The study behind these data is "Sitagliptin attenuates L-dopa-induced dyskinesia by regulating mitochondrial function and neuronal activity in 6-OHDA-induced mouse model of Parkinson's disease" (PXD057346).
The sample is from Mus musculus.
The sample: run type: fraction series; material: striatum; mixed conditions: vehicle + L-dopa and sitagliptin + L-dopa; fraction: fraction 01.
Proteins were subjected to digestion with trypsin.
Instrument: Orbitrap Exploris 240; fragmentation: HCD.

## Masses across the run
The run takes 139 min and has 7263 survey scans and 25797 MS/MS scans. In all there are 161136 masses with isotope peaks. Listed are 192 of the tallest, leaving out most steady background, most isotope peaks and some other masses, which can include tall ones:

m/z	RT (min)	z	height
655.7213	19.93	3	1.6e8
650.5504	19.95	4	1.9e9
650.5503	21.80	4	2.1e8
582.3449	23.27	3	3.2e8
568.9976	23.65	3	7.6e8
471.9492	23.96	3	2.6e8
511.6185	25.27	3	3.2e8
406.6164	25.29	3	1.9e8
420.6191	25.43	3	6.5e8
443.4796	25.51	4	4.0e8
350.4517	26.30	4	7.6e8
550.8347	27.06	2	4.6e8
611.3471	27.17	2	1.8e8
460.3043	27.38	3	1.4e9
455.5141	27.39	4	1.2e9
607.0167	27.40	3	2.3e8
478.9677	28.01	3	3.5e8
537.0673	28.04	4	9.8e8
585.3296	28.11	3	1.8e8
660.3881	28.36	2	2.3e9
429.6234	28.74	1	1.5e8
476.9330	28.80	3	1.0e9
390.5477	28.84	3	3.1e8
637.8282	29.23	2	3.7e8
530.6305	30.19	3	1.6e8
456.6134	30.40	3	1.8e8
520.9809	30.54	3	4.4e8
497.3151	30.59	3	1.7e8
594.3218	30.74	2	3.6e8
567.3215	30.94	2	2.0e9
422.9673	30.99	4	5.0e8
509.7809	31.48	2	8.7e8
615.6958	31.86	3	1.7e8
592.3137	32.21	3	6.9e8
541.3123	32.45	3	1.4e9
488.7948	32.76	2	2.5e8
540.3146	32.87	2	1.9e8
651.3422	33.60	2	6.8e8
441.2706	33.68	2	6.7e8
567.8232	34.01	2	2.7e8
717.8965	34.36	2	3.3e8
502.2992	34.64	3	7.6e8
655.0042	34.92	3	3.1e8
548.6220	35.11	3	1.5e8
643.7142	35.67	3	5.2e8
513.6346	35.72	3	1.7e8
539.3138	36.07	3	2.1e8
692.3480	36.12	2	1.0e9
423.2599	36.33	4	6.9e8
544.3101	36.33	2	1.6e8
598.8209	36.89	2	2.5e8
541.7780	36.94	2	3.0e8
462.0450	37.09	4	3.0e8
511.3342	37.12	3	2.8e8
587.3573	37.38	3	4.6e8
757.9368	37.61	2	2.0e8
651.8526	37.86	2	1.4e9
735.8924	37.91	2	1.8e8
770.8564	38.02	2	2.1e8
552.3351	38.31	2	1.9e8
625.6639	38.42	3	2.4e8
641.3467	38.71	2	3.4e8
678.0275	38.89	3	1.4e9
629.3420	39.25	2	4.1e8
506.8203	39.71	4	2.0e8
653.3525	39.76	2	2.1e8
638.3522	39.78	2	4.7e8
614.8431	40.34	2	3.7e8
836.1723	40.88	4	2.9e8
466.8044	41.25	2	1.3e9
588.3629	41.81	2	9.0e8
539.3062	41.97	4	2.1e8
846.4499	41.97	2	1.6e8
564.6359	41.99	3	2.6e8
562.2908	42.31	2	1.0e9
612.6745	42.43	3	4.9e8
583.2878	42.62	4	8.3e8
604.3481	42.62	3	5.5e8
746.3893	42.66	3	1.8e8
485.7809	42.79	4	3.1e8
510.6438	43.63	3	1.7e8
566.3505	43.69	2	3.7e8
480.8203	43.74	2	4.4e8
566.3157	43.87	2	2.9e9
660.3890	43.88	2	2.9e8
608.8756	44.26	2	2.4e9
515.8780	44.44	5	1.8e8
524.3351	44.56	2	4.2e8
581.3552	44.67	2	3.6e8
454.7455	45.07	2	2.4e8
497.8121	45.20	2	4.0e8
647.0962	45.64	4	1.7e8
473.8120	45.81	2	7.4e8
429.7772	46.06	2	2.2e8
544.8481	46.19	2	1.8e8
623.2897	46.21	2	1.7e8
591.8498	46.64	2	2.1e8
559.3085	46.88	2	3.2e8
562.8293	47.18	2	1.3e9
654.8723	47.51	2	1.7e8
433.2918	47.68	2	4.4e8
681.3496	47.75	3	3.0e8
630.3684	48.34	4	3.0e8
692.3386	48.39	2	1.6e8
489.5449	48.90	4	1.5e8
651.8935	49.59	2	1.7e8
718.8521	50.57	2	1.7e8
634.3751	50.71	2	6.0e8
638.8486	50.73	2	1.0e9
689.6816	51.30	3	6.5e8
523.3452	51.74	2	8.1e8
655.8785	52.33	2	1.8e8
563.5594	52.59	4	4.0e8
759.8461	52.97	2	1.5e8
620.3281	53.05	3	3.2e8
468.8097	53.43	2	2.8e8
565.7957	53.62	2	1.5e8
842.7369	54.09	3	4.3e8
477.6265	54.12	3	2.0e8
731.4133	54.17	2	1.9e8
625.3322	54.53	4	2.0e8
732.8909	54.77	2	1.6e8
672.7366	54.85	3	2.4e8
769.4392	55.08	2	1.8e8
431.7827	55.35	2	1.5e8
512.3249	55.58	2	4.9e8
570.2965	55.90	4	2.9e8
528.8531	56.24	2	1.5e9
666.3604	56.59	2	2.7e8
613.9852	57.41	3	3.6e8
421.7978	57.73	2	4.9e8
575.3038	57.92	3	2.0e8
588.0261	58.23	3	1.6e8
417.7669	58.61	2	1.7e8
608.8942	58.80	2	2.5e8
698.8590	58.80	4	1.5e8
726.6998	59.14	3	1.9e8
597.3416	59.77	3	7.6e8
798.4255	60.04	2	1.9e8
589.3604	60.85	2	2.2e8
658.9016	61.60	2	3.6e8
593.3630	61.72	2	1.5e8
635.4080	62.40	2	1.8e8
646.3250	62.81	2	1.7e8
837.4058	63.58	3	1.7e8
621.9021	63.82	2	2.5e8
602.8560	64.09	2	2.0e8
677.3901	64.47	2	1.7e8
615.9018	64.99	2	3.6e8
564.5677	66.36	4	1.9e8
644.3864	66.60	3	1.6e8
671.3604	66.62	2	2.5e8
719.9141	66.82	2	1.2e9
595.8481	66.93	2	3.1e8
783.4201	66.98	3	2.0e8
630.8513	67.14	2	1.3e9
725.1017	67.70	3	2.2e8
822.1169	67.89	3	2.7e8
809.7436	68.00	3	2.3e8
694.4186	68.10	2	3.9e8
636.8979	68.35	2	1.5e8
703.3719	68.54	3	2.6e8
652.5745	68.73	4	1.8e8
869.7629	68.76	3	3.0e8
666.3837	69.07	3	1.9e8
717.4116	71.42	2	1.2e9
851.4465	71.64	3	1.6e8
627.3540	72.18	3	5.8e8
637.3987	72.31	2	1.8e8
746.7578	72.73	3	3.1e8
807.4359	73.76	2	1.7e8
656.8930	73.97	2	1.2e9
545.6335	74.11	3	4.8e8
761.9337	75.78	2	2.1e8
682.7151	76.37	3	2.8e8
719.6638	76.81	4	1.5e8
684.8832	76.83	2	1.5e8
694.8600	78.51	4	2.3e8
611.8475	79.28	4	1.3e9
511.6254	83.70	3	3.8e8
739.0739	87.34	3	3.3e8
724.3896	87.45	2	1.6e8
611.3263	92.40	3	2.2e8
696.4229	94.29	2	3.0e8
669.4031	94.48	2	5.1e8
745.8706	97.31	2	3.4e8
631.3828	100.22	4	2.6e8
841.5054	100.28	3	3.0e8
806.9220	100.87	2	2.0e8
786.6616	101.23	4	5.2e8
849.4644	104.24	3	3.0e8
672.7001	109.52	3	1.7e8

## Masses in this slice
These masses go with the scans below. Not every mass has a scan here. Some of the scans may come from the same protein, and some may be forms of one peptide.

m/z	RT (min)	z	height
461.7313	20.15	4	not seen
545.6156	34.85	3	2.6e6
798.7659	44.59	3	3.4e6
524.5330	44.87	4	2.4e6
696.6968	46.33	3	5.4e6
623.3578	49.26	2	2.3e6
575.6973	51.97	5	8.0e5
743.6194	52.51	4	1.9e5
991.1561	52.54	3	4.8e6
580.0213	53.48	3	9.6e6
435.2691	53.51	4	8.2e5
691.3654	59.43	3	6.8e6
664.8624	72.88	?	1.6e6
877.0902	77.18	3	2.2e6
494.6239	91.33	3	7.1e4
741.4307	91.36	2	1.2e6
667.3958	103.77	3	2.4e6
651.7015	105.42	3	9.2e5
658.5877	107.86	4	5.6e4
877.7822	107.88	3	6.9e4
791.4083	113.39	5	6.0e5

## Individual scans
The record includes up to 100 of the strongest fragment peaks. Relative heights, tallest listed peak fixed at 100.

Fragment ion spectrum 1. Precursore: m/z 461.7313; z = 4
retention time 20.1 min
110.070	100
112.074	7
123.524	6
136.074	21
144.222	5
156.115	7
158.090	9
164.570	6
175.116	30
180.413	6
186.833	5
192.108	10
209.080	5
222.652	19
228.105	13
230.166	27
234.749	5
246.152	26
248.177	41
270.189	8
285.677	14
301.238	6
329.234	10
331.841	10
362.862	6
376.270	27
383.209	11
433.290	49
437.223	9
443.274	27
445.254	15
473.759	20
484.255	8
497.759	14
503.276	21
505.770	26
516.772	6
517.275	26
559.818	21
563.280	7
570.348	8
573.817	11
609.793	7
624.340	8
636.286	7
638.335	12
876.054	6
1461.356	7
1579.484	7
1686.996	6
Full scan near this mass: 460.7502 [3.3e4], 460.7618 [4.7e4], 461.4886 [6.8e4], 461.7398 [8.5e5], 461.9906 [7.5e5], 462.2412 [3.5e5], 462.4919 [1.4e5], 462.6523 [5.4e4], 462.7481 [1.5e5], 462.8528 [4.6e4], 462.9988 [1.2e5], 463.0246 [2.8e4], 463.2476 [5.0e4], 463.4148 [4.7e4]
Ion assignments: y1 +R 175.116; y2 +A 246.152; y3 +H 383.209; y3++ 192.108; y4 +T 484.255; y8++ 505.770; y9++ +D 563.280; b1 +[TMT6plex]-V 329.234; b2 +N 443.274; y1-NH3 158.090; a1 301.238; H immonium 110.070; cleaved tag 230.166
Plausible peptides:
#1 [TMT6plex]-VNM[Oxidation]EDLREQTHAR (0.99)
Protein: Septin-6 (Septin6, Q9R1T4)

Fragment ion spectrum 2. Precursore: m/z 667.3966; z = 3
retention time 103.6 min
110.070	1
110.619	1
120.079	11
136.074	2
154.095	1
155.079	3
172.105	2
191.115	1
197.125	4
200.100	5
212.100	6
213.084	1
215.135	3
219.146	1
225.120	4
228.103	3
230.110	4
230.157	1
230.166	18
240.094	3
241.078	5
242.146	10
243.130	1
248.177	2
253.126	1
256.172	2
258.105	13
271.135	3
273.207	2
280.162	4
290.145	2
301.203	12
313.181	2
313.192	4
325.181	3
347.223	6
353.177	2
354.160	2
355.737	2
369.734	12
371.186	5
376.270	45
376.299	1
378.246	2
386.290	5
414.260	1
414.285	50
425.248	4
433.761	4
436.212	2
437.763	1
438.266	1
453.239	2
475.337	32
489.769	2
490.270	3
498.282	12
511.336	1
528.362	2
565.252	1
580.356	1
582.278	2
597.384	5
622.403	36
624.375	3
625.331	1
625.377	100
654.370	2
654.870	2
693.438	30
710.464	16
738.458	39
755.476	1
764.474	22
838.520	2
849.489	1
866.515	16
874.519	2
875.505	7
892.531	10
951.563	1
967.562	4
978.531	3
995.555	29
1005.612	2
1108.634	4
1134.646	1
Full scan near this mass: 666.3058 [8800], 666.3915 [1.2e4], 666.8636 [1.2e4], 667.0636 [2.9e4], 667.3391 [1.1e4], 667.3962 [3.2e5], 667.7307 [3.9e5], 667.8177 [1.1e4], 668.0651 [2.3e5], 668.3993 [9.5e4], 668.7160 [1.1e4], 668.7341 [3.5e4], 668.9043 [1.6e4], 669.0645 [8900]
Ion assignments: y1 +K[TMT6plex] 376.270; y2 +V 475.337; y3 +F 622.403; y4 +A 693.438; y4++ 347.223; y5 +A 764.474; y6 +Q 892.531; y7 +I 1005.612; y8 +E 1134.646; b1 +[TMT6plex]-A 301.203; b2 +L 414.285; b3 +P 511.336; b4 +N 625.377; b5 +I 738.458; b6 +Q 866.515; b7 +E 995.555; b8 +I 1108.634; y6-NH3 875.505; b6-NH3 849.489; b7-NH3 978.531; a1 273.207; a2 386.290; a4 597.384; a5 710.464; a6 838.520; a7 967.562; QA-CO internal 172.105; QA internal 200.100; PN internal 212.100; EI-CO internal 215.135; EI-H2O internal 225.120; QE-CO internal 230.110; QE-H2O internal 240.094; IQ internal 242.146; EI internal 243.130; QE internal 258.105; QAA internal 271.135; AAF internal 290.145; IQA internal 313.181; LPN internal 325.181; IQE-H2O internal 353.177; IQE internal 371.186; LPNI internal 438.266; PNIQ internal 453.239; PNIQE internal 582.278; F immonium 120.079; cleaved tag 230.166
Plausible peptides:
#1 [TMT6plex]-ALPNIQEIQAAFVK[TMT6plex] (0.99)
Protein: Myotubularin-related protein 10 (Mtmr10, Q7TPM9)

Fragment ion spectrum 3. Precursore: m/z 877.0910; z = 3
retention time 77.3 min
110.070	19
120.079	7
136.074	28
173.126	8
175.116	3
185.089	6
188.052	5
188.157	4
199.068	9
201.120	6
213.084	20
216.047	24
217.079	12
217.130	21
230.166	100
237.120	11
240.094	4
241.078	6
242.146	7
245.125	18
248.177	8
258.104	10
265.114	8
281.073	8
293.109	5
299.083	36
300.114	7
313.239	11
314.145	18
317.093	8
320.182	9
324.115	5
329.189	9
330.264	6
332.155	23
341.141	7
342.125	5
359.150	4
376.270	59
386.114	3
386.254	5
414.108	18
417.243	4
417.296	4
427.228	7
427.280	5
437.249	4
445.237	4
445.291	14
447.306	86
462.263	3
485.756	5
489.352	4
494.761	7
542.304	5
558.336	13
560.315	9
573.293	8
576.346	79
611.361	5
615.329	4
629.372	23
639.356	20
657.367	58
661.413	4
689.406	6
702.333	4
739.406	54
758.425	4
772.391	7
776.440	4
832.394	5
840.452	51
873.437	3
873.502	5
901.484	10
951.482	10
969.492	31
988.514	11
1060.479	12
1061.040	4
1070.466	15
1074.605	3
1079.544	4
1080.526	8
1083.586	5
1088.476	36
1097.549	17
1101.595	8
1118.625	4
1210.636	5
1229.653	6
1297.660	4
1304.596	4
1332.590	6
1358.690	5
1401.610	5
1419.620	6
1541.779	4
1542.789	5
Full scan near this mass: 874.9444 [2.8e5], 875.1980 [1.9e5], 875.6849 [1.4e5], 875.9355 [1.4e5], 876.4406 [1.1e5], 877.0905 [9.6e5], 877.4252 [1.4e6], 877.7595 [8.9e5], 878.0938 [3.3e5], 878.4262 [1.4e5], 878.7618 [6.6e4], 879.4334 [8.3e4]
Ion assignments: y1 +K[TMT6plex] 376.270; y2 +A 447.306; y3 +E 576.346; y4 +Y 739.406; y5 +T 840.452; y6 +E 969.492; y7 +Q 1097.549; y8 +L 1210.636; y9 +S 1297.660; y11 +PF 1541.779; b7 1088.476; b9 +PF 1332.590; b10 +S 1419.620; y3-H2O 558.336; y6-H2O 951.482; y7-H2O 1079.544; y7-NH3 1080.526; b7-H2O 1070.466; b10-H2O 1401.610; a7 1060.479; a9 1304.596; PDS internal 300.114; PFS-H2O internal 314.145; PFS internal 332.155; QET-H2O internal 341.141; QET internal 359.150; PFSL internal 445.237; PFSLQ internal 573.293; PFSLQE internal 702.333; F immonium 120.079; Y immonium 136.074; cleaved tag 230.166; y11 M+1 1542.789
Plausible peptides:
#1 [TMT6plex]-DTDPDSK[Succinyl]PFSLQETYEAK[TMT6plex] (0.90)
Protein: Septin-6 (Septin6, Q9R1T4) (or a close relative)

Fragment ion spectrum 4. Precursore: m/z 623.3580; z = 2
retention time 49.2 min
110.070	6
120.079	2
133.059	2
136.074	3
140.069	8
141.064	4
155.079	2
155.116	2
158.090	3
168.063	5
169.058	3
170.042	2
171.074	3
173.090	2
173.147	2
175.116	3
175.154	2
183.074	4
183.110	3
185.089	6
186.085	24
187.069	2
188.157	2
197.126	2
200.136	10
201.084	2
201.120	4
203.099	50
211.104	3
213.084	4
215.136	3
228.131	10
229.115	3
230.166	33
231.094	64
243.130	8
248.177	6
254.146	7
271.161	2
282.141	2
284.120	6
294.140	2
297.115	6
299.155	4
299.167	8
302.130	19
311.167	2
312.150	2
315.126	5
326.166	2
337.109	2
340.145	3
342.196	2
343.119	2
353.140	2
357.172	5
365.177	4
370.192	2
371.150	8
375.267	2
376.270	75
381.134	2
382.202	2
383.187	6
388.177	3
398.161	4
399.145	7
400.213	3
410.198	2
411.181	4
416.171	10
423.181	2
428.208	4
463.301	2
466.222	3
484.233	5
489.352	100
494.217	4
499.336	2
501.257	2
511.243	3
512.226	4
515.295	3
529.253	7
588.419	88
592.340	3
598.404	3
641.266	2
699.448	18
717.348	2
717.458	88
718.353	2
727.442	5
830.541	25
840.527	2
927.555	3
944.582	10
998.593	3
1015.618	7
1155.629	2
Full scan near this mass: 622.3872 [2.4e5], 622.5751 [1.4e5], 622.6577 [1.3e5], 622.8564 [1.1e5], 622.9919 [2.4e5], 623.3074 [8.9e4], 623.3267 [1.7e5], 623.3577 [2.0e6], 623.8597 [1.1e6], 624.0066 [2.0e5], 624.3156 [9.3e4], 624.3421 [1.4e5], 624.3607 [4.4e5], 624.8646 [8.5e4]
Ion assignments: y1 +K[TMT6plex] 376.270; y2 +L 489.352; y3 +V 588.419; y4 +E 717.458; y5 +L 830.541; y6 +N 944.582; y7 +A 1015.618; b2 +TE 231.094; b3 +A 302.130; b4 +N 416.171; b5 +L 529.253; y4-H2O 699.448; y6-NH3 927.555; y7-NH3 998.593; b2-H2O 213.084; b3-H2O 284.120; b4-H2O 398.161; b4-NH3 399.145; b5-H2O 511.243; b5-NH3 512.226; b6-NH3 641.266; a2 203.099; a4 388.177; a5 501.257; AN-CO internal 158.090; EA-CO internal 173.090; EA-H2O internal 183.074; AN internal 186.085; NL-CO internal 200.136; EA internal 201.084; EV-CO internal 201.120; EV-H2O internal 211.104; LE-CO internal 215.136; NL internal 228.131; EV internal 229.115; LE internal 243.130; EAN-H2O internal 297.115; ANL internal 299.167; EAN internal 315.126; LEV internal 342.196; NLE internal 357.172; EANL internal 428.208; cleaved tag 230.166
Plausible peptides:
#1 TEANLEVLK[TMT6plex] (0.99)
Protein: Deoxyribonuclease TATDN1 (Tatdn1, Q6P8M1)

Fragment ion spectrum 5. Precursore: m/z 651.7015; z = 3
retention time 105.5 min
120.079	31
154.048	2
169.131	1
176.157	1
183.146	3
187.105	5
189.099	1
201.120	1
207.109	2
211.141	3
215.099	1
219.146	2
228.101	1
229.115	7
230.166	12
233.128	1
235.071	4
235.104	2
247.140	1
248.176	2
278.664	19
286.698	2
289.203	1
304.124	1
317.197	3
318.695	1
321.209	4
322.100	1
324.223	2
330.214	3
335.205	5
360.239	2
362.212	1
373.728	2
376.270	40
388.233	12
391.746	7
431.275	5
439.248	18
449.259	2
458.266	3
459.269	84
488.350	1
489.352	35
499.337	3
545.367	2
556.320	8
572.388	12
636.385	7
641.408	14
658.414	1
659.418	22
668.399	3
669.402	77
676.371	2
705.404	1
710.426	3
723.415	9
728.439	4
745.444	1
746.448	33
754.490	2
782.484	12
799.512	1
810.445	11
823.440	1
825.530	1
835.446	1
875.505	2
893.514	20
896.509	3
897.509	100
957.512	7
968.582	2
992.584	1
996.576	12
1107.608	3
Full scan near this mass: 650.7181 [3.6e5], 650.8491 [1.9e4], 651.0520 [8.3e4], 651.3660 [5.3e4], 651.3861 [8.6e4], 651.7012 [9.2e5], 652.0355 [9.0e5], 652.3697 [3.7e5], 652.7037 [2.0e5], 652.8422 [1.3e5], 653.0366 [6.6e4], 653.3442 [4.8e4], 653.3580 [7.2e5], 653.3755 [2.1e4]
Ion assignments: y1 +K[TMT6plex] 376.270; y2 +L 489.352; y3 +M[Oxidation] 636.385; y3++ 318.695; y4 +S 723.415; y4++ 362.212; y5 +S 810.445; y6 +F 957.512; b1 +[TMT6plex]-S 317.197; b2 +A 388.233; b3 +A 459.269; b4 +P 556.320; b5 +L 669.402; b6 +L 782.484; b7 +D 897.509; b8 +V 996.576; y3-CH4SO 572.388; y3-CH4SO++ 286.698; y4-CH4SO 659.418; y4-H2O 705.404; y4-CH4SO++ 330.214; y5-CH4SO 746.448; y6-CH4SO 893.514; y7-CH4SO 992.584; y8-CH4SO 1107.608; a1 289.203; a2 360.239; a3 431.275; a5 641.408; a6 754.490; a8 968.582; PL-CO internal 183.146; DV-CO internal 187.105; LD-CO internal 201.120; FS-CO internal 207.109; PL internal 211.141; DV internal 215.099; VF-CO internal 219.146; LD internal 229.115; SM[Oxidation] internal 235.071; FS internal 235.104; VF internal 247.140; SSM[Oxidation] internal 322.100; PLL internal 324.223; PLLD internal 439.248; F immonium 120.079; cleaved tag 230.166
Plausible peptides:
#1 [TMT6plex]-SAAPLLDVFSSM[Oxidation]LK[TMT6plex] (0.99)
Protein: Death-inducer obliterator 1 (Dido1, Q8C9B9)

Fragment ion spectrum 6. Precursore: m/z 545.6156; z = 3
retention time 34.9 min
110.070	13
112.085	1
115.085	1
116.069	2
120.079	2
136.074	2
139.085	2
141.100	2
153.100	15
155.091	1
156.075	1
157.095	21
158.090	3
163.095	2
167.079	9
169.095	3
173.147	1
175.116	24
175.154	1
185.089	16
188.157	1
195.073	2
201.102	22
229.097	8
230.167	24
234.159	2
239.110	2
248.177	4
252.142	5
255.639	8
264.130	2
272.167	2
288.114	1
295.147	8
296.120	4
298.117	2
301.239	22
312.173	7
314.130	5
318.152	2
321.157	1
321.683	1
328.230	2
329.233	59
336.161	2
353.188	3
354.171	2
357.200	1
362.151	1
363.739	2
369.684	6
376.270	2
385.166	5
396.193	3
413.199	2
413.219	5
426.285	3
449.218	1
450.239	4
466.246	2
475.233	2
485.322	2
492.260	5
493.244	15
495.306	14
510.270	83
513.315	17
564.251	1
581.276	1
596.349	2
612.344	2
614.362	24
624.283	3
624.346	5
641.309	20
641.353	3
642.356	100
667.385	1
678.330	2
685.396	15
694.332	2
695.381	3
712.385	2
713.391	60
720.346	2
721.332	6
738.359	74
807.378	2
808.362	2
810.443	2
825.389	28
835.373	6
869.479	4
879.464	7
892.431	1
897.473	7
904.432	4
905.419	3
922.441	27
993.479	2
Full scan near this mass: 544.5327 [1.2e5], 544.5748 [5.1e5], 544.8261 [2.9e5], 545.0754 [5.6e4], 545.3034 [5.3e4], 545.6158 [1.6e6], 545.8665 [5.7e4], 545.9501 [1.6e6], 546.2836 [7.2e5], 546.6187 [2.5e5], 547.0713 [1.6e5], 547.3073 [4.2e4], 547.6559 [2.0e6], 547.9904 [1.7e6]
Ion assignments: y1 +R 175.116; y2 +H 312.173; y3 +T 413.219; y4 +P 510.270; y4++ 255.639; y5 +M 641.309; y5++ 321.157; y6 +P 738.359; y6++ 369.684; y7 +S 825.389; y7++ 413.199; y8 +P 922.441; y9 +A 993.479; b1 +[TMT6plex]-V 329.233; b2 +P 426.285; b3 +S 513.315; b4 +E 642.356; b5 +A 713.391; b6 +P 810.443; b7 +S 897.473; y1-NH3 158.090; y2-NH3 295.147; y3-NH3 396.193; y4-H2O 492.260; y4-NH3 493.244; y5-NH3 624.283; y6-H2O 720.346; y6-NH3 721.332; y7-H2O 807.378; y7-NH3 808.362; y8-H2O 904.432; y8-NH3 905.419; b3-H2O 495.306; b4-H2O 624.346; b5-H2O 695.381; b7-H2O 879.464; a1 301.239; a3 485.322; a4 614.362; a5 685.396; a7 869.479; AP-CO internal 141.100; PS-CO internal 157.095; PS-H2O internal 167.079; AP internal 169.095; PS internal 185.089; PM-CO internal 201.102; PM internal 229.097; TH internal 239.110; SEA internal 288.114; PSE-H2O internal 296.120; PSE internal 314.130; PTH-H2O internal 318.152; PTH internal 336.161; PSEA internal 385.166; PMPTH internal 564.251; H immonium 110.070; R-NH3 immonium 112.085; cleaved tag 230.167
Plausible peptides:
#1 [TMT6plex]-VPSEAPSPMPTHR (0.99)
Protein: Sodium-dependent neutral amino acid transporter SLC6A17 (Slc6a17, Q8BJI1)

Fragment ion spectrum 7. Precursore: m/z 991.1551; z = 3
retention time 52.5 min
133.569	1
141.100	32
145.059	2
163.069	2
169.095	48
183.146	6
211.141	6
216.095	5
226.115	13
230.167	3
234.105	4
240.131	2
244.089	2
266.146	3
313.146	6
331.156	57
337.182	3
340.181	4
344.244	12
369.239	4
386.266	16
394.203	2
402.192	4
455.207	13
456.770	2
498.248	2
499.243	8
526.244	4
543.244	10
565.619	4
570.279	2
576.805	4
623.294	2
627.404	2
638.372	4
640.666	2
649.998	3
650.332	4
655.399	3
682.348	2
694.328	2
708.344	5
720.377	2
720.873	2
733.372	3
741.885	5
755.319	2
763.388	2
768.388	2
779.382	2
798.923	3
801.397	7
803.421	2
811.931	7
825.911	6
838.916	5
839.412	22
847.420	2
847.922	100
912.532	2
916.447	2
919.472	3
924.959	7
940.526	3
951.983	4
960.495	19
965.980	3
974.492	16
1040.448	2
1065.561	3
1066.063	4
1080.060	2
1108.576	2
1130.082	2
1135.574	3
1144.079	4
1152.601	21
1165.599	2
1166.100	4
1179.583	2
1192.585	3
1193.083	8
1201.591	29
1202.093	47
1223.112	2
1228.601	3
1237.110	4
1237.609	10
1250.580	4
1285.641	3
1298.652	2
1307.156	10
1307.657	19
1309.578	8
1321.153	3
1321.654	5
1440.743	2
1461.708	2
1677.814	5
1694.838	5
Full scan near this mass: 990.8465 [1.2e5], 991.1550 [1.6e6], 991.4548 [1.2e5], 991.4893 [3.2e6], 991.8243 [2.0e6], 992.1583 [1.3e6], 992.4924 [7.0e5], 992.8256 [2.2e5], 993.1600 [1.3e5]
Ion assignments: y2 +GS 163.069; y3 +A 234.105; y4 +P 331.156; y5 +A 402.192; y6 +P 499.243; y7 +A 570.279; b1 +[TMT6plex]-R 386.266; b4 +PTA 655.399; b7 +PST 940.526; b9 +PD 1152.601; b9++ 576.805; b12++ +SSR 741.885; b14 +PD 1694.838; b14++ 847.922; b16++ +PG 924.959; b17++ +V 974.492; b20++ +PLE 1144.079; b21++ +D 1201.591; b22++ +A 1237.110; b23++ +P 1285.641; b24++ +A 1321.153; y2-H2O 145.059; y3-H2O 216.095; y4-H2O 313.146; b4-NH3 638.372; b9-NH3 1135.574; b12-NH3++ 733.372; b14-NH3 1677.814; b14-H2O++ 838.916; b14-NH3++ 839.412; b16-NH3++ 916.447; b17-NH3++ 965.980; b21-H2O++ 1192.585; b21-NH3++ 1193.083; b22-NH3++ 1228.601; a4 627.404; a7 912.532; AP-CO internal 141.100; AP internal 169.095; PL-CO internal 183.146; PL internal 211.141; PAG internal 226.115; APA internal 240.131; PAP internal 266.146; APAP internal 337.182; PLE internal 340.181; PAPAG internal 394.203; PLED internal 455.207; PLEDA internal 526.244; PDSSR internal 543.244; PLEDAP internal 623.294; cleaved tag 230.167; b21++ M+1 1202.093; b22++ M+1 1237.609; b24++ M+1 1321.654
Plausible peptides:
#1 [TMT6plex]-RPTAPSTPDSSRPDPGVPLEDAPAPAGS (0.99)
Protein: Membralin (Tmem259, Q8CIV2)

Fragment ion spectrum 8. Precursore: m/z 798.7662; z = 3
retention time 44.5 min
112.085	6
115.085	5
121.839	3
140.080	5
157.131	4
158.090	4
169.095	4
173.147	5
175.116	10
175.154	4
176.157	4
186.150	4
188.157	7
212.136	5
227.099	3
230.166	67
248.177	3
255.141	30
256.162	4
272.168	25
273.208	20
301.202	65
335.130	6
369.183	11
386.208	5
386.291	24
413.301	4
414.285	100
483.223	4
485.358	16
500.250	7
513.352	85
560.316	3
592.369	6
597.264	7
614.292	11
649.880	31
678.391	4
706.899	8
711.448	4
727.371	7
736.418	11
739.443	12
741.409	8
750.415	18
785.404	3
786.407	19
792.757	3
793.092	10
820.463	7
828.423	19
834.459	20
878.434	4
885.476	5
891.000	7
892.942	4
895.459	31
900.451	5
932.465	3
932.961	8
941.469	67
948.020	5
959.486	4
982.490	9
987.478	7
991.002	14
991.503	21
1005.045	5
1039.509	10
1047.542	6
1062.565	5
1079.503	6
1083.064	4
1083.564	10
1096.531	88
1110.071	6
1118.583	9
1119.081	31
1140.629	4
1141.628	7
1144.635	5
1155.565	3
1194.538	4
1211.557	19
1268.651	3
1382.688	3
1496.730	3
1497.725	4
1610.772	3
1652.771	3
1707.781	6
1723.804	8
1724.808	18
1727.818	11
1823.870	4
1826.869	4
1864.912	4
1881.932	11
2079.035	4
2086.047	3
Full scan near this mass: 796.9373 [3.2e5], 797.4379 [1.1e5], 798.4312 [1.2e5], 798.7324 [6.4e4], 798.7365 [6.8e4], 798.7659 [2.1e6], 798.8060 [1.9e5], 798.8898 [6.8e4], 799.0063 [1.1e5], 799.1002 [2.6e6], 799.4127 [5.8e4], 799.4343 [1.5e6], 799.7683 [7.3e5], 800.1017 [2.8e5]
Ion assignments: nothing assigned
Plausible peptides: unknown

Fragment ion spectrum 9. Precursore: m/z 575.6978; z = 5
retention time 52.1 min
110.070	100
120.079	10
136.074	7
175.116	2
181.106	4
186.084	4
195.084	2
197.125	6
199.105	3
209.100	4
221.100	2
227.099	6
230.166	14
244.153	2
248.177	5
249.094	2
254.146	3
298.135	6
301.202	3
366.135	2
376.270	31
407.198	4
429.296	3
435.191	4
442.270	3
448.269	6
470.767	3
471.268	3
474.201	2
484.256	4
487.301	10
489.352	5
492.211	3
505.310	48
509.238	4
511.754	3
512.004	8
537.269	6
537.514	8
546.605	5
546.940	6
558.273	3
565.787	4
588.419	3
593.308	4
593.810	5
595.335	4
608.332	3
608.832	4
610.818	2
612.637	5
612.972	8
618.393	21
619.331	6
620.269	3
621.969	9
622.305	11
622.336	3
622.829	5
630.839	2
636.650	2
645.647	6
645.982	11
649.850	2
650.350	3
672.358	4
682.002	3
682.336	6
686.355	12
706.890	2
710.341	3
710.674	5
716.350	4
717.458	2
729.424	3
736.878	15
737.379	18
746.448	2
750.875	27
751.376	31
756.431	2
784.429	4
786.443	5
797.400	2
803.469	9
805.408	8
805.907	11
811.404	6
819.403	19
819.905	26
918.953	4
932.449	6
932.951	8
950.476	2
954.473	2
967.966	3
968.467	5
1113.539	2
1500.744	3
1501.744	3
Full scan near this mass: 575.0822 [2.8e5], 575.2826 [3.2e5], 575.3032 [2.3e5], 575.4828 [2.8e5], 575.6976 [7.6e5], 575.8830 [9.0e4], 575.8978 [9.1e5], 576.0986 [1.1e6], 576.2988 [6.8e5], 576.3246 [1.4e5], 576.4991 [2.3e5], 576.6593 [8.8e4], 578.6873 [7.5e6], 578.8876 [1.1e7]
Ion assignments: y1 +K[TMT6plex] 376.270; y2 +E 505.310; y3 +I 618.393; y4 +Q 746.448; y5 +G 803.469; y6++ +H 470.767; y9++ +PEA 619.331; y14++ 954.473; y14+++ 636.650; b1 +[TMT6plex]-A 301.202; b2 +F 448.269; b3 +F 595.335; b5 +TD 811.404; b6++ +R 484.256; b7++ +Y 565.787; b9++ +LQ 686.355; b10 +E 1500.744; b10++ 750.875; b11++ +H 819.403; b11+++ 546.605; b13++ +PE 932.449; b13+++ 621.969; b14++ +A 967.966; b14+++ 645.647; b16+++ +HG 710.341; y2-H2O 487.301; y2-H2O++ 244.153; y4-NH3 729.424; y5-NH3 786.443; y9-NH3++ 610.818; b6-NH3 950.476; b7-NH3 1113.539; AH-CO internal 181.106; GQ internal 186.084; HG internal 195.084; PE-CO internal 199.105; AH internal 209.100; PE internal 227.099; PEA internal 298.135; DRY internal 435.191; QEHP internal 492.211; PEAHGQ internal 620.269; H immonium 110.070; F immonium 120.079; Y immonium 136.074; cleaved tag 230.166; y6++ M+1 471.268; b11+++ M+1 546.940; b13+++ M+1 622.305; b14+++ M+1 645.982; b16+++ M+1 710.674; b10++ M+1 751.376; b11++ M+1 819.905; b13++ M+1 932.951; b14++ M+1 968.467; b10 M+1 1501.744
Plausible peptides:
#1 [TMT6plex]-AFFTDRYLQEHPEAHGQIEK[TMT6plex] (0.99)
Protein: Dedicator of cytokinesis protein 1 (Dock1, Q8BUR4)

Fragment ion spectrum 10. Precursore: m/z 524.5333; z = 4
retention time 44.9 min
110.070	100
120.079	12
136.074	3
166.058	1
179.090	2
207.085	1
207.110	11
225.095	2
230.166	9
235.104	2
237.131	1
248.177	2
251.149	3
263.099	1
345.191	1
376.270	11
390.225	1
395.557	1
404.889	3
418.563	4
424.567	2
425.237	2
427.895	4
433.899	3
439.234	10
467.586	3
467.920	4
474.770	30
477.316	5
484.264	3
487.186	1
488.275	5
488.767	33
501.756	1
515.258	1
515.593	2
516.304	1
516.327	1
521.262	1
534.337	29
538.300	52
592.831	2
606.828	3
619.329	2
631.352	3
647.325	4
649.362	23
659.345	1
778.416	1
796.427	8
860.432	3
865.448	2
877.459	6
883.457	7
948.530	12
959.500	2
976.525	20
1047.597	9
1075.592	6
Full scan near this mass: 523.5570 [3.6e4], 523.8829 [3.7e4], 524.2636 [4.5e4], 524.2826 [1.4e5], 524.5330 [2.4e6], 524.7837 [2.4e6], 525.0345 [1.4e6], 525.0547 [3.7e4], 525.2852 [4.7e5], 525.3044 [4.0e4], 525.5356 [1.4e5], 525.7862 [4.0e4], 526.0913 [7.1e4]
Ion assignments: y1 +K[TMT6plex] 376.270; y2 +T 477.316; y3 +G 534.337; y4 +D 649.362; y5 +F 796.427; y6 +S 883.457; b1 +[TMT6plex]-D 345.191; b2++ +R 251.149; b6 877.459; b6++ 439.234; b7 +V 976.525; b7++ 488.767; b8 +V 1075.592; b8++ 538.300; b9++ +H 606.828; b9+++ 404.889; b10+++ +S 433.899; b12+++ +FD 521.262; y3-H2O 516.327; y4-H2O 631.352; y5-H2O 778.416; y6-H2O 865.448; y7-H2O++ 501.756; b2-NH3 484.264; b3-NH3 647.325; b7-NH3 959.500; a7 948.530; a8 1047.597; HS-H2O internal 207.085; SF-CO internal 207.110; HS internal 225.095; SF internal 235.104; VH internal 237.131; FD internal 263.099; HSFD internal 487.186; H immonium 110.070; F immonium 120.079; Y immonium 136.074; cleaved tag 230.166
Plausible peptides:
#1 [TMT6plex]-DRYVGGVVHSFDGTK[TMT6plex] (0.99)
Protein: Deoxyribonuclease TATDN1 (Tatdn1, Q6P8M1)

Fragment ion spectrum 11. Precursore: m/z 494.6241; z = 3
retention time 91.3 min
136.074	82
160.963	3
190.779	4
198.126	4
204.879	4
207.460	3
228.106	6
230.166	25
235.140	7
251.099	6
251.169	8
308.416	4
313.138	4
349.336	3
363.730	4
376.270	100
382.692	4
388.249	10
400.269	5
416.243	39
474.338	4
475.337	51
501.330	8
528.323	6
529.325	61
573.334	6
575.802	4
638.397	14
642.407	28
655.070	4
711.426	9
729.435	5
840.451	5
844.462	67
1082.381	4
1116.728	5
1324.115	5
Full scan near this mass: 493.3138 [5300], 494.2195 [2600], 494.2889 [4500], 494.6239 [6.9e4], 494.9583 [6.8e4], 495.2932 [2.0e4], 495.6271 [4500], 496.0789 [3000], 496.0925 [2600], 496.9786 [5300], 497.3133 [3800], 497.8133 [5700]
Ion assignments: y1 +K[TMT6plex] 376.270; y2 +V 475.337; y3 +Y 638.397; y5 +SD 840.451; b1 +[TMT6plex]-W 416.243; b2 +L 529.325; b3 +L 642.407; b4 +S 729.435; b5 +D 844.462; b4-H2O 711.426; a1 388.249; a2 501.330; Y immonium 136.074; cleaved tag 230.166
Plausible peptides:
#1 [TMT6plex]-WLLSDYVK[TMT6plex] (0.99)
Protein: Cleavage and polyadenylation specificity factor subunit 3 (Cpsf3, Q9QXK7)

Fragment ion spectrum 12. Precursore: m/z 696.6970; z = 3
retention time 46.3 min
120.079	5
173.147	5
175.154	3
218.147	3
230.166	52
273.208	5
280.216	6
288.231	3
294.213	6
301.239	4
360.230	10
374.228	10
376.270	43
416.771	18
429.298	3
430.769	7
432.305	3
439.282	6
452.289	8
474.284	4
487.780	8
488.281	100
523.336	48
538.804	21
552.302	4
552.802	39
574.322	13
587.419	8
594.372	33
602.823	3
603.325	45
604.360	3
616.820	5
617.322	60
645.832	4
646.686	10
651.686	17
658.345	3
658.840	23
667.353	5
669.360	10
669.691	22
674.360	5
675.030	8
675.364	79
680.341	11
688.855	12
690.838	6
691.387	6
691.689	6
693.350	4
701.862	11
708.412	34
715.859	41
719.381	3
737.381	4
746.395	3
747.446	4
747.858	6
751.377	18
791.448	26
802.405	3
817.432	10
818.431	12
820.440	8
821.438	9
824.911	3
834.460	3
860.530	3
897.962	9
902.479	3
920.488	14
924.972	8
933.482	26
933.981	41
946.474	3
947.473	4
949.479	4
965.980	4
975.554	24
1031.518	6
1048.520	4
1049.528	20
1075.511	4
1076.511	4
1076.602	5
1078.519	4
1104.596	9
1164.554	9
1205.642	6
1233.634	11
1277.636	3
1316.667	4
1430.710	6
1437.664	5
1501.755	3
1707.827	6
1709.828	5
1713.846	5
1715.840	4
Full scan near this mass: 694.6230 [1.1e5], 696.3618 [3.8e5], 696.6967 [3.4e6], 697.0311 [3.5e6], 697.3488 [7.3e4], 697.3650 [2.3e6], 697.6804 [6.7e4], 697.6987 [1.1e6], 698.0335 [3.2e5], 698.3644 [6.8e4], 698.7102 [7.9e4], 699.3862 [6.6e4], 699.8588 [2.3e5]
Ion assignments: y1 +K[TMT6plex] 376.270; y2 +F 523.336; y3 +A 594.372; y4 +N 708.412; b1 +[TMT6plex]-K[TMT6plex] 587.419; b1++ 294.213; b2 +C[Carbamidomethyl] 747.446; b2++ 374.228; b3 +L 860.530; b3++ 430.769; b4 +D 975.554; b4++ 488.281; b5 +E 1104.596; b5++ 552.802; b6 +E 1233.634; b6++ 617.322; b7++ +M[Oxidation] 690.838; b8++ +N 747.858; y4-NH3 691.387; y5-CH4SO 791.448; y6-CH4SO 920.488; y7-CH4SO 1049.528; y8-CH4SO 1164.554; y9-CH4SO 1277.636; y10-CH4SO 1437.664; b7-CH4SO 1316.667; b8-CH4SO 1430.710; b9-CH4SO 1501.755; a5 1076.602; a6 1205.642; parent-CH4SO+++ 675.364; F immonium 120.079; cleaved tag 230.166
Plausible peptides:
#1 [TMT6plex]-K[TMT6plex]C[Carbamidomethyl]LDEEM[Oxidation]NAFK[TMT6plex] (0.99)
Protein: Septin-6 (Septin6, Q9R1T4)

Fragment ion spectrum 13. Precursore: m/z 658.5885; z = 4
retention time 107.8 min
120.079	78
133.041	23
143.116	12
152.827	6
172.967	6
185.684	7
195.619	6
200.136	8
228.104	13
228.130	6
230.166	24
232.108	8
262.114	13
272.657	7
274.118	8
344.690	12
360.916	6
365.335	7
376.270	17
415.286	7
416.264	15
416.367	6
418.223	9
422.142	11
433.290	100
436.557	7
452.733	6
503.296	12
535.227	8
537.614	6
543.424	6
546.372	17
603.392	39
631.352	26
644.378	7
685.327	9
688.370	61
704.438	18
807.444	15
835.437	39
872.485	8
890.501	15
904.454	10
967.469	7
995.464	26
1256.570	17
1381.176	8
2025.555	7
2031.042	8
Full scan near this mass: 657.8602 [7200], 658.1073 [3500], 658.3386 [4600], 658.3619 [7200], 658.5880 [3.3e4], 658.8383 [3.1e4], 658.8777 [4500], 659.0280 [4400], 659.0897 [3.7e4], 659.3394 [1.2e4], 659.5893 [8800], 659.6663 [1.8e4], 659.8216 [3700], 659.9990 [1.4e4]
Ion assignments: y1 +K[TMT6plex] 376.270; y2 +G 433.290; y3 +L 546.372; y4 +G 603.392; y5 +T 704.438; y7 +GE 890.501; b2 +[TMT6plex]-SV 416.264; b3 +S 503.296; b4 +Q 631.352; b5 +G 688.370; b6 +F 835.437; b7 +C[Carbamidomethyl] 995.464; b9 +FN 1256.570; y7-H2O 872.485; a6 807.444; a7 967.469; NI-CO internal 200.136; NI internal 228.130; FN internal 262.114; LC[Carbamidomethyl] internal 274.118; C[Carbamidomethyl]FN internal 422.142; C[Carbamidomethyl]FNI internal 535.227; F immonium 120.079; C(cam) immonium 133.041; cleaved tag 230.166
Plausible peptides:
#1 [TMT6plex]-SVSQGFC[Carbamidomethyl]FNILC[Carbamidomethyl]VGETGLGK[TMT6plex] (0.99)
Protein: Septin-6 (Septin6, Q9R1T4)

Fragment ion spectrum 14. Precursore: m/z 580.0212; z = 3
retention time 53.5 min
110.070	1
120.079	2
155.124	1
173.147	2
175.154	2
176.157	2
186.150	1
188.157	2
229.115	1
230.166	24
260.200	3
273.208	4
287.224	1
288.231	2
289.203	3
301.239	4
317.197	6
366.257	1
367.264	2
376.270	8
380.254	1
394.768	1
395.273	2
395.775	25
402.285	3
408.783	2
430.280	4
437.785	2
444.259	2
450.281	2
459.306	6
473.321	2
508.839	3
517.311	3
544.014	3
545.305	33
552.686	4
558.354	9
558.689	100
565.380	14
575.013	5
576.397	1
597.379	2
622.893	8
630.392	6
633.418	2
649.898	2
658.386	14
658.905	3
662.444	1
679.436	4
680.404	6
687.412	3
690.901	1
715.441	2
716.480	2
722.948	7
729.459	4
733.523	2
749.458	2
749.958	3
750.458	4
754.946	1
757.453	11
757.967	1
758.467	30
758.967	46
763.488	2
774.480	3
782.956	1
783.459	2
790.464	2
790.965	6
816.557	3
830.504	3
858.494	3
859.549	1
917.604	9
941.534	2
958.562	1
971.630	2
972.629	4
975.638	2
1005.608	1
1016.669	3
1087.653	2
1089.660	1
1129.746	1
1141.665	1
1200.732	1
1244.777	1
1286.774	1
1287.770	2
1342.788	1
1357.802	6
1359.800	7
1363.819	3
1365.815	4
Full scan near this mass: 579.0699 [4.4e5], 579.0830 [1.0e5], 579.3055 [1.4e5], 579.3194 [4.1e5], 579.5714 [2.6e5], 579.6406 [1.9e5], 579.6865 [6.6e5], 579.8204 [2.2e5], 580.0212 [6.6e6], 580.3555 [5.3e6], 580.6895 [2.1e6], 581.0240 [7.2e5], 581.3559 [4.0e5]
Ion assignments: y1 +K[TMT6plex] 376.270; y2 +K[TMT6plex] 733.523; y2++ 367.264; y6++ 597.379; b1 +[TMT6plex]-S 317.197; b2 +L 430.280; b3 +D 545.305; b4 +L 658.386; b5 +V 757.453; b6 +T 858.494; y3-CH4SO 816.557; y4-CH4SO 917.604; y5-CH4SO 1016.669; y6-CH4SO 1129.746; y6-CH4SO++ 565.380; y7-CH4SO 1244.777; b7-CH4SO 941.534; a1 289.203; a2 402.285; a3 517.311; a4 630.392; a5 729.459; a6 830.504; parent-CH4SO+++ 558.689; cleaved tag 230.166
Plausible peptides:
#1 [TMT6plex]-SLDLVTM[Oxidation]K[TMT6plex]K[TMT6plex] (0.99)
Protein: Septin-6 (Septin6, Q9R1T4) (or a close relative)

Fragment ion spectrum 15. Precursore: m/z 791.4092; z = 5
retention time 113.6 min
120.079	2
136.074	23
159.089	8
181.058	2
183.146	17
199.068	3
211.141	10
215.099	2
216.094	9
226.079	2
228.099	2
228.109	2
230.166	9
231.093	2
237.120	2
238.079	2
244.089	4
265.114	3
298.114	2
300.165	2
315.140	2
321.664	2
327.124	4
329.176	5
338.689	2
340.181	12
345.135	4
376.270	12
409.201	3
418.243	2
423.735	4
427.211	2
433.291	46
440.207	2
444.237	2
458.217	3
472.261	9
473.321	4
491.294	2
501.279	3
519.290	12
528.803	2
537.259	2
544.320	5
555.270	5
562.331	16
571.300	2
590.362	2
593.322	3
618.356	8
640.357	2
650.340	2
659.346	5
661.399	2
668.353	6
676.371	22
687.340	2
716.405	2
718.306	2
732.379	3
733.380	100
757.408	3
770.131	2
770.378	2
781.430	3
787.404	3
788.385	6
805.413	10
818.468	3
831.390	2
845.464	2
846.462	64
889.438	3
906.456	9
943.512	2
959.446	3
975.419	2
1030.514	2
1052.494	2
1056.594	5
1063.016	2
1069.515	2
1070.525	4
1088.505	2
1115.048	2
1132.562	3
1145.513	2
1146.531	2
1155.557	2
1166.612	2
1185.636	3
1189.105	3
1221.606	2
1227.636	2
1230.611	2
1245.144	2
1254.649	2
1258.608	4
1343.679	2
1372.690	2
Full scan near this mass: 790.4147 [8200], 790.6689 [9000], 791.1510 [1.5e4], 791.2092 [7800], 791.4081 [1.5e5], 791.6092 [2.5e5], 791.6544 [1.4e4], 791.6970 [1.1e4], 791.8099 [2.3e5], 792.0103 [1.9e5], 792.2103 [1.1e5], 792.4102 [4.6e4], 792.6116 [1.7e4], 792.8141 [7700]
Ion assignments: y1 +K[TMT6plex] 376.270; y2 +G 433.291; y3 +E 562.331; y4 +N 676.371; y4++ 338.689; y5 +E 805.413; y6 +T 906.456; y7 +Y 1069.515; b2 +[TMT6plex]-TS 418.243; b3 +T 519.290; b4 +V 618.356; b5 +D 733.380; b6 +L 846.462; b7 +P 943.512; b8 +I 1056.594; b9 +E 1185.636; b19++ 1227.636; y3-H2O 544.320; y4-NH3 659.346; y5-H2O 787.404; y5-NH3 788.385; y6-NH3 889.438; y7-NH3 1052.494; y9-H2O 1221.606; y17-NH3++ 1155.557; b3-H2O 501.279; b10-H2O 1254.649; a3 491.294; a4 590.362; a6 818.468; LP-CO internal 183.146; LP internal 211.141; VD internal 215.099; SQ internal 216.094; EN-H2O internal 226.079; TE internal 231.093; YT-CO internal 237.120; EN internal 244.089; YT internal 265.114; LW internal 300.165; WQ internal 315.140; ESQ-H2O internal 327.124; SQL internal 329.176; PIE internal 340.181; ESQ internal 345.135; PIES internal 427.211; IESQ internal 458.217; PIESQ internal 555.270; PIESQL internal 668.353; Y immonium 136.074; W immonium 159.089; cleaved tag 230.166
Plausible peptides:
#1 [TMT6plex]-TSTVDLPIESQLLWQLDREM[Oxidation]LGLYTENEGK[TMT6plex] (0.99)
Protein: Heat shock 70 kDa protein 4 (Hspa4, Q571M2)

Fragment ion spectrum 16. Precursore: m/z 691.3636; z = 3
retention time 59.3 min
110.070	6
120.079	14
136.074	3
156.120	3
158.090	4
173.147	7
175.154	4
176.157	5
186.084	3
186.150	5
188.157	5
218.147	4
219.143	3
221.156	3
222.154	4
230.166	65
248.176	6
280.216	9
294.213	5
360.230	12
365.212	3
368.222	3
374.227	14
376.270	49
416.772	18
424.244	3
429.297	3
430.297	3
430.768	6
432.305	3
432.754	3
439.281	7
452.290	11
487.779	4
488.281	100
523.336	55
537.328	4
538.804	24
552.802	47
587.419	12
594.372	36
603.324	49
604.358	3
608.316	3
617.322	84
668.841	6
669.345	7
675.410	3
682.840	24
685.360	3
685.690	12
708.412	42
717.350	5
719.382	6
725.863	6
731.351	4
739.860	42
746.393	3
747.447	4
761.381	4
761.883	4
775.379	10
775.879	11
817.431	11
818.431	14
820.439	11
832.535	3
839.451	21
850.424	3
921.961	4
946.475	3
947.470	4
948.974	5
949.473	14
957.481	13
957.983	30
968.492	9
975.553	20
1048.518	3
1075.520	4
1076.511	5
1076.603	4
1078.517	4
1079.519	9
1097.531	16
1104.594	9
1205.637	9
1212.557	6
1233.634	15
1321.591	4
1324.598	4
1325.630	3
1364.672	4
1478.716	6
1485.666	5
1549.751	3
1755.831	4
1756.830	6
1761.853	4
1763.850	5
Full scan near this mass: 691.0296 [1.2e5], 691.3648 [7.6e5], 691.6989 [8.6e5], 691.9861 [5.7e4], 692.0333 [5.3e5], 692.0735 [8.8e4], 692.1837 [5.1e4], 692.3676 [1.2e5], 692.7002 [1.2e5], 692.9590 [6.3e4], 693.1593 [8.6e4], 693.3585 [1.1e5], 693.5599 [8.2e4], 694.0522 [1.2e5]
Relative to scan 12, the neutral mass is about 16.00 Da lighter. Shared peaks include scan 12's b5, b5++, b6, b6++, y1, y2, y3 and y4. Shifted by that mass, divided by the ion's charge: that scan's b7++ to 682.840, b8++ to 739.860.
Ion assignments: y1 +K[TMT6plex] 376.270; y2 +F 523.336; y3 +A 594.372; y4 +N 708.412; y5 +M 839.451; y6 +E 968.492; y7 +E 1097.531; y8 +D 1212.557; y9 +L 1325.630; y10 +C[Carbamidomethyl] 1485.666; b1 +[TMT6plex]-K[TMT6plex] 587.419; b1++ 294.213; b2 +C[Carbamidomethyl] 747.447; b2++ 374.227; b3++ +L 430.768; b4 +D 975.553; b4++ 488.281; b5 +E 1104.594; b5++ 552.802; b6 +E 1233.634; b6++ 617.322; b7 +M 1364.672; b7++ 682.840; b8 +N 1478.716; b8++ 739.860; b9 +A 1549.751; b9++ 775.379; y7-H2O 1079.519; b6-H2O++ 608.316; b8-NH3++ 731.351; a3 832.535; a5 1076.603; a6 1205.637; parent-H2O+++ 685.360; parent-NH3+++ 685.690; NA-CO internal 158.090; NA internal 186.084; F immonium 120.079; cleaved tag 230.166; b9++ M+1 775.879
Plausible peptides:
#1 [TMT6plex]-K[TMT6plex]C[Carbamidomethyl]LDEEMNAFK[TMT6plex] (0.99)
Protein: Septin-6 (Septin6, Q9R1T4)

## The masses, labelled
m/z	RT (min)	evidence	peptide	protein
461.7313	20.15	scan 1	[TMT6plex]-VNM[Oxidation]EDLREQTHAR	Septin6
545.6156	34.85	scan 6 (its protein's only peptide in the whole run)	[TMT6plex]-VPSEAPSPMPTHR	Slc6a17 (rests on one peptide)
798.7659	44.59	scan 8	unknown	-
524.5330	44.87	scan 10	[TMT6plex]-DRYVGGVVHSFDGTK[TMT6plex]	Tatdn1
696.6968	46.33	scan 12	[TMT6plex]-K[TMT6plex]C[Carbamidomethyl]LDEEM[Oxidation]NAFK[TMT6plex]	Septin6
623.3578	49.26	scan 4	TEANLEVLK[TMT6plex]	Tatdn1
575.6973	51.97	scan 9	[TMT6plex]-AFFTDRYLQEHPEAHGQIEK[TMT6plex]	Dock1
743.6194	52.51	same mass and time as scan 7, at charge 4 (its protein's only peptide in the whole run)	[TMT6plex]-RPTAPSTPDSSRPDPGVPLEDAPAPAGS	Tmem259 (rests on one peptide)
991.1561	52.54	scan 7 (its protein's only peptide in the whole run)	[TMT6plex]-RPTAPSTPDSSRPDPGVPLEDAPAPAGS	Tmem259 (rests on one peptide)
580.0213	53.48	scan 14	[TMT6plex]-SLDLVTM[Oxidation]K[TMT6plex]K[TMT6plex]	Septin6 (or a close relative)
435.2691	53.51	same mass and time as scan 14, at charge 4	[TMT6plex]-SLDLVTM[Oxidation]K[TMT6plex]K[TMT6plex]	Septin6 (or a close relative)
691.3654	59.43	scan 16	[TMT6plex]-K[TMT6plex]C[Carbamidomethyl]LDEEMNAFK[TMT6plex]	Septin6
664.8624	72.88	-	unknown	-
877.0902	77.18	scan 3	[TMT6plex]-DTDPDSK[Succinyl]PFSLQETYEAK[TMT6plex]	Septin6 (or a close relative)
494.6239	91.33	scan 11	[TMT6plex]-WLLSDYVK[TMT6plex]	Cpsf3
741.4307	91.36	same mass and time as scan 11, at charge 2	[TMT6plex]-WLLSDYVK[TMT6plex]	Cpsf3
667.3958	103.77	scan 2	[TMT6plex]-ALPNIQEIQAAFVK[TMT6plex]	Mtmr10
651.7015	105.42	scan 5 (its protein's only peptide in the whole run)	[TMT6plex]-SAAPLLDVFSSM[Oxidation]LK[TMT6plex]	Dido1 (rests on one peptide)
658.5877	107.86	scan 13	[TMT6plex]-SVSQGFC[Carbamidomethyl]FNILC[Carbamidomethyl]VGETGLGK[TMT6plex]	Septin6
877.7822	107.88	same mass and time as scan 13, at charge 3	[TMT6plex]-SVSQGFC[Carbamidomethyl]FNILC[Carbamidomethyl]VGETGLGK[TMT6plex]	Septin6
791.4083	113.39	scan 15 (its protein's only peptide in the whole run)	[TMT6plex]-TSTVDLPIESQLLWQLDREM[Oxidation]LGLYTENEGK[TMT6plex]	Hspa4 (rests on one peptide)

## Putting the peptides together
- Scans 1, 3, 12, 13, 14 and 16: 5 peptides of Septin-6 (Septin6, Q9R1T4). These scans cover residues 36-55, 164-172, 281-293, 310-327 and 387-397 of its 434 residues. 2 of the peptides could also come from a close relative.
- Scans 4 and 10: 2 peptides of Deoxyribonuclease TATDN1 (Tatdn1, Q6P8M1). These scans cover residues 166-180 and 202-210 of its 295 residues.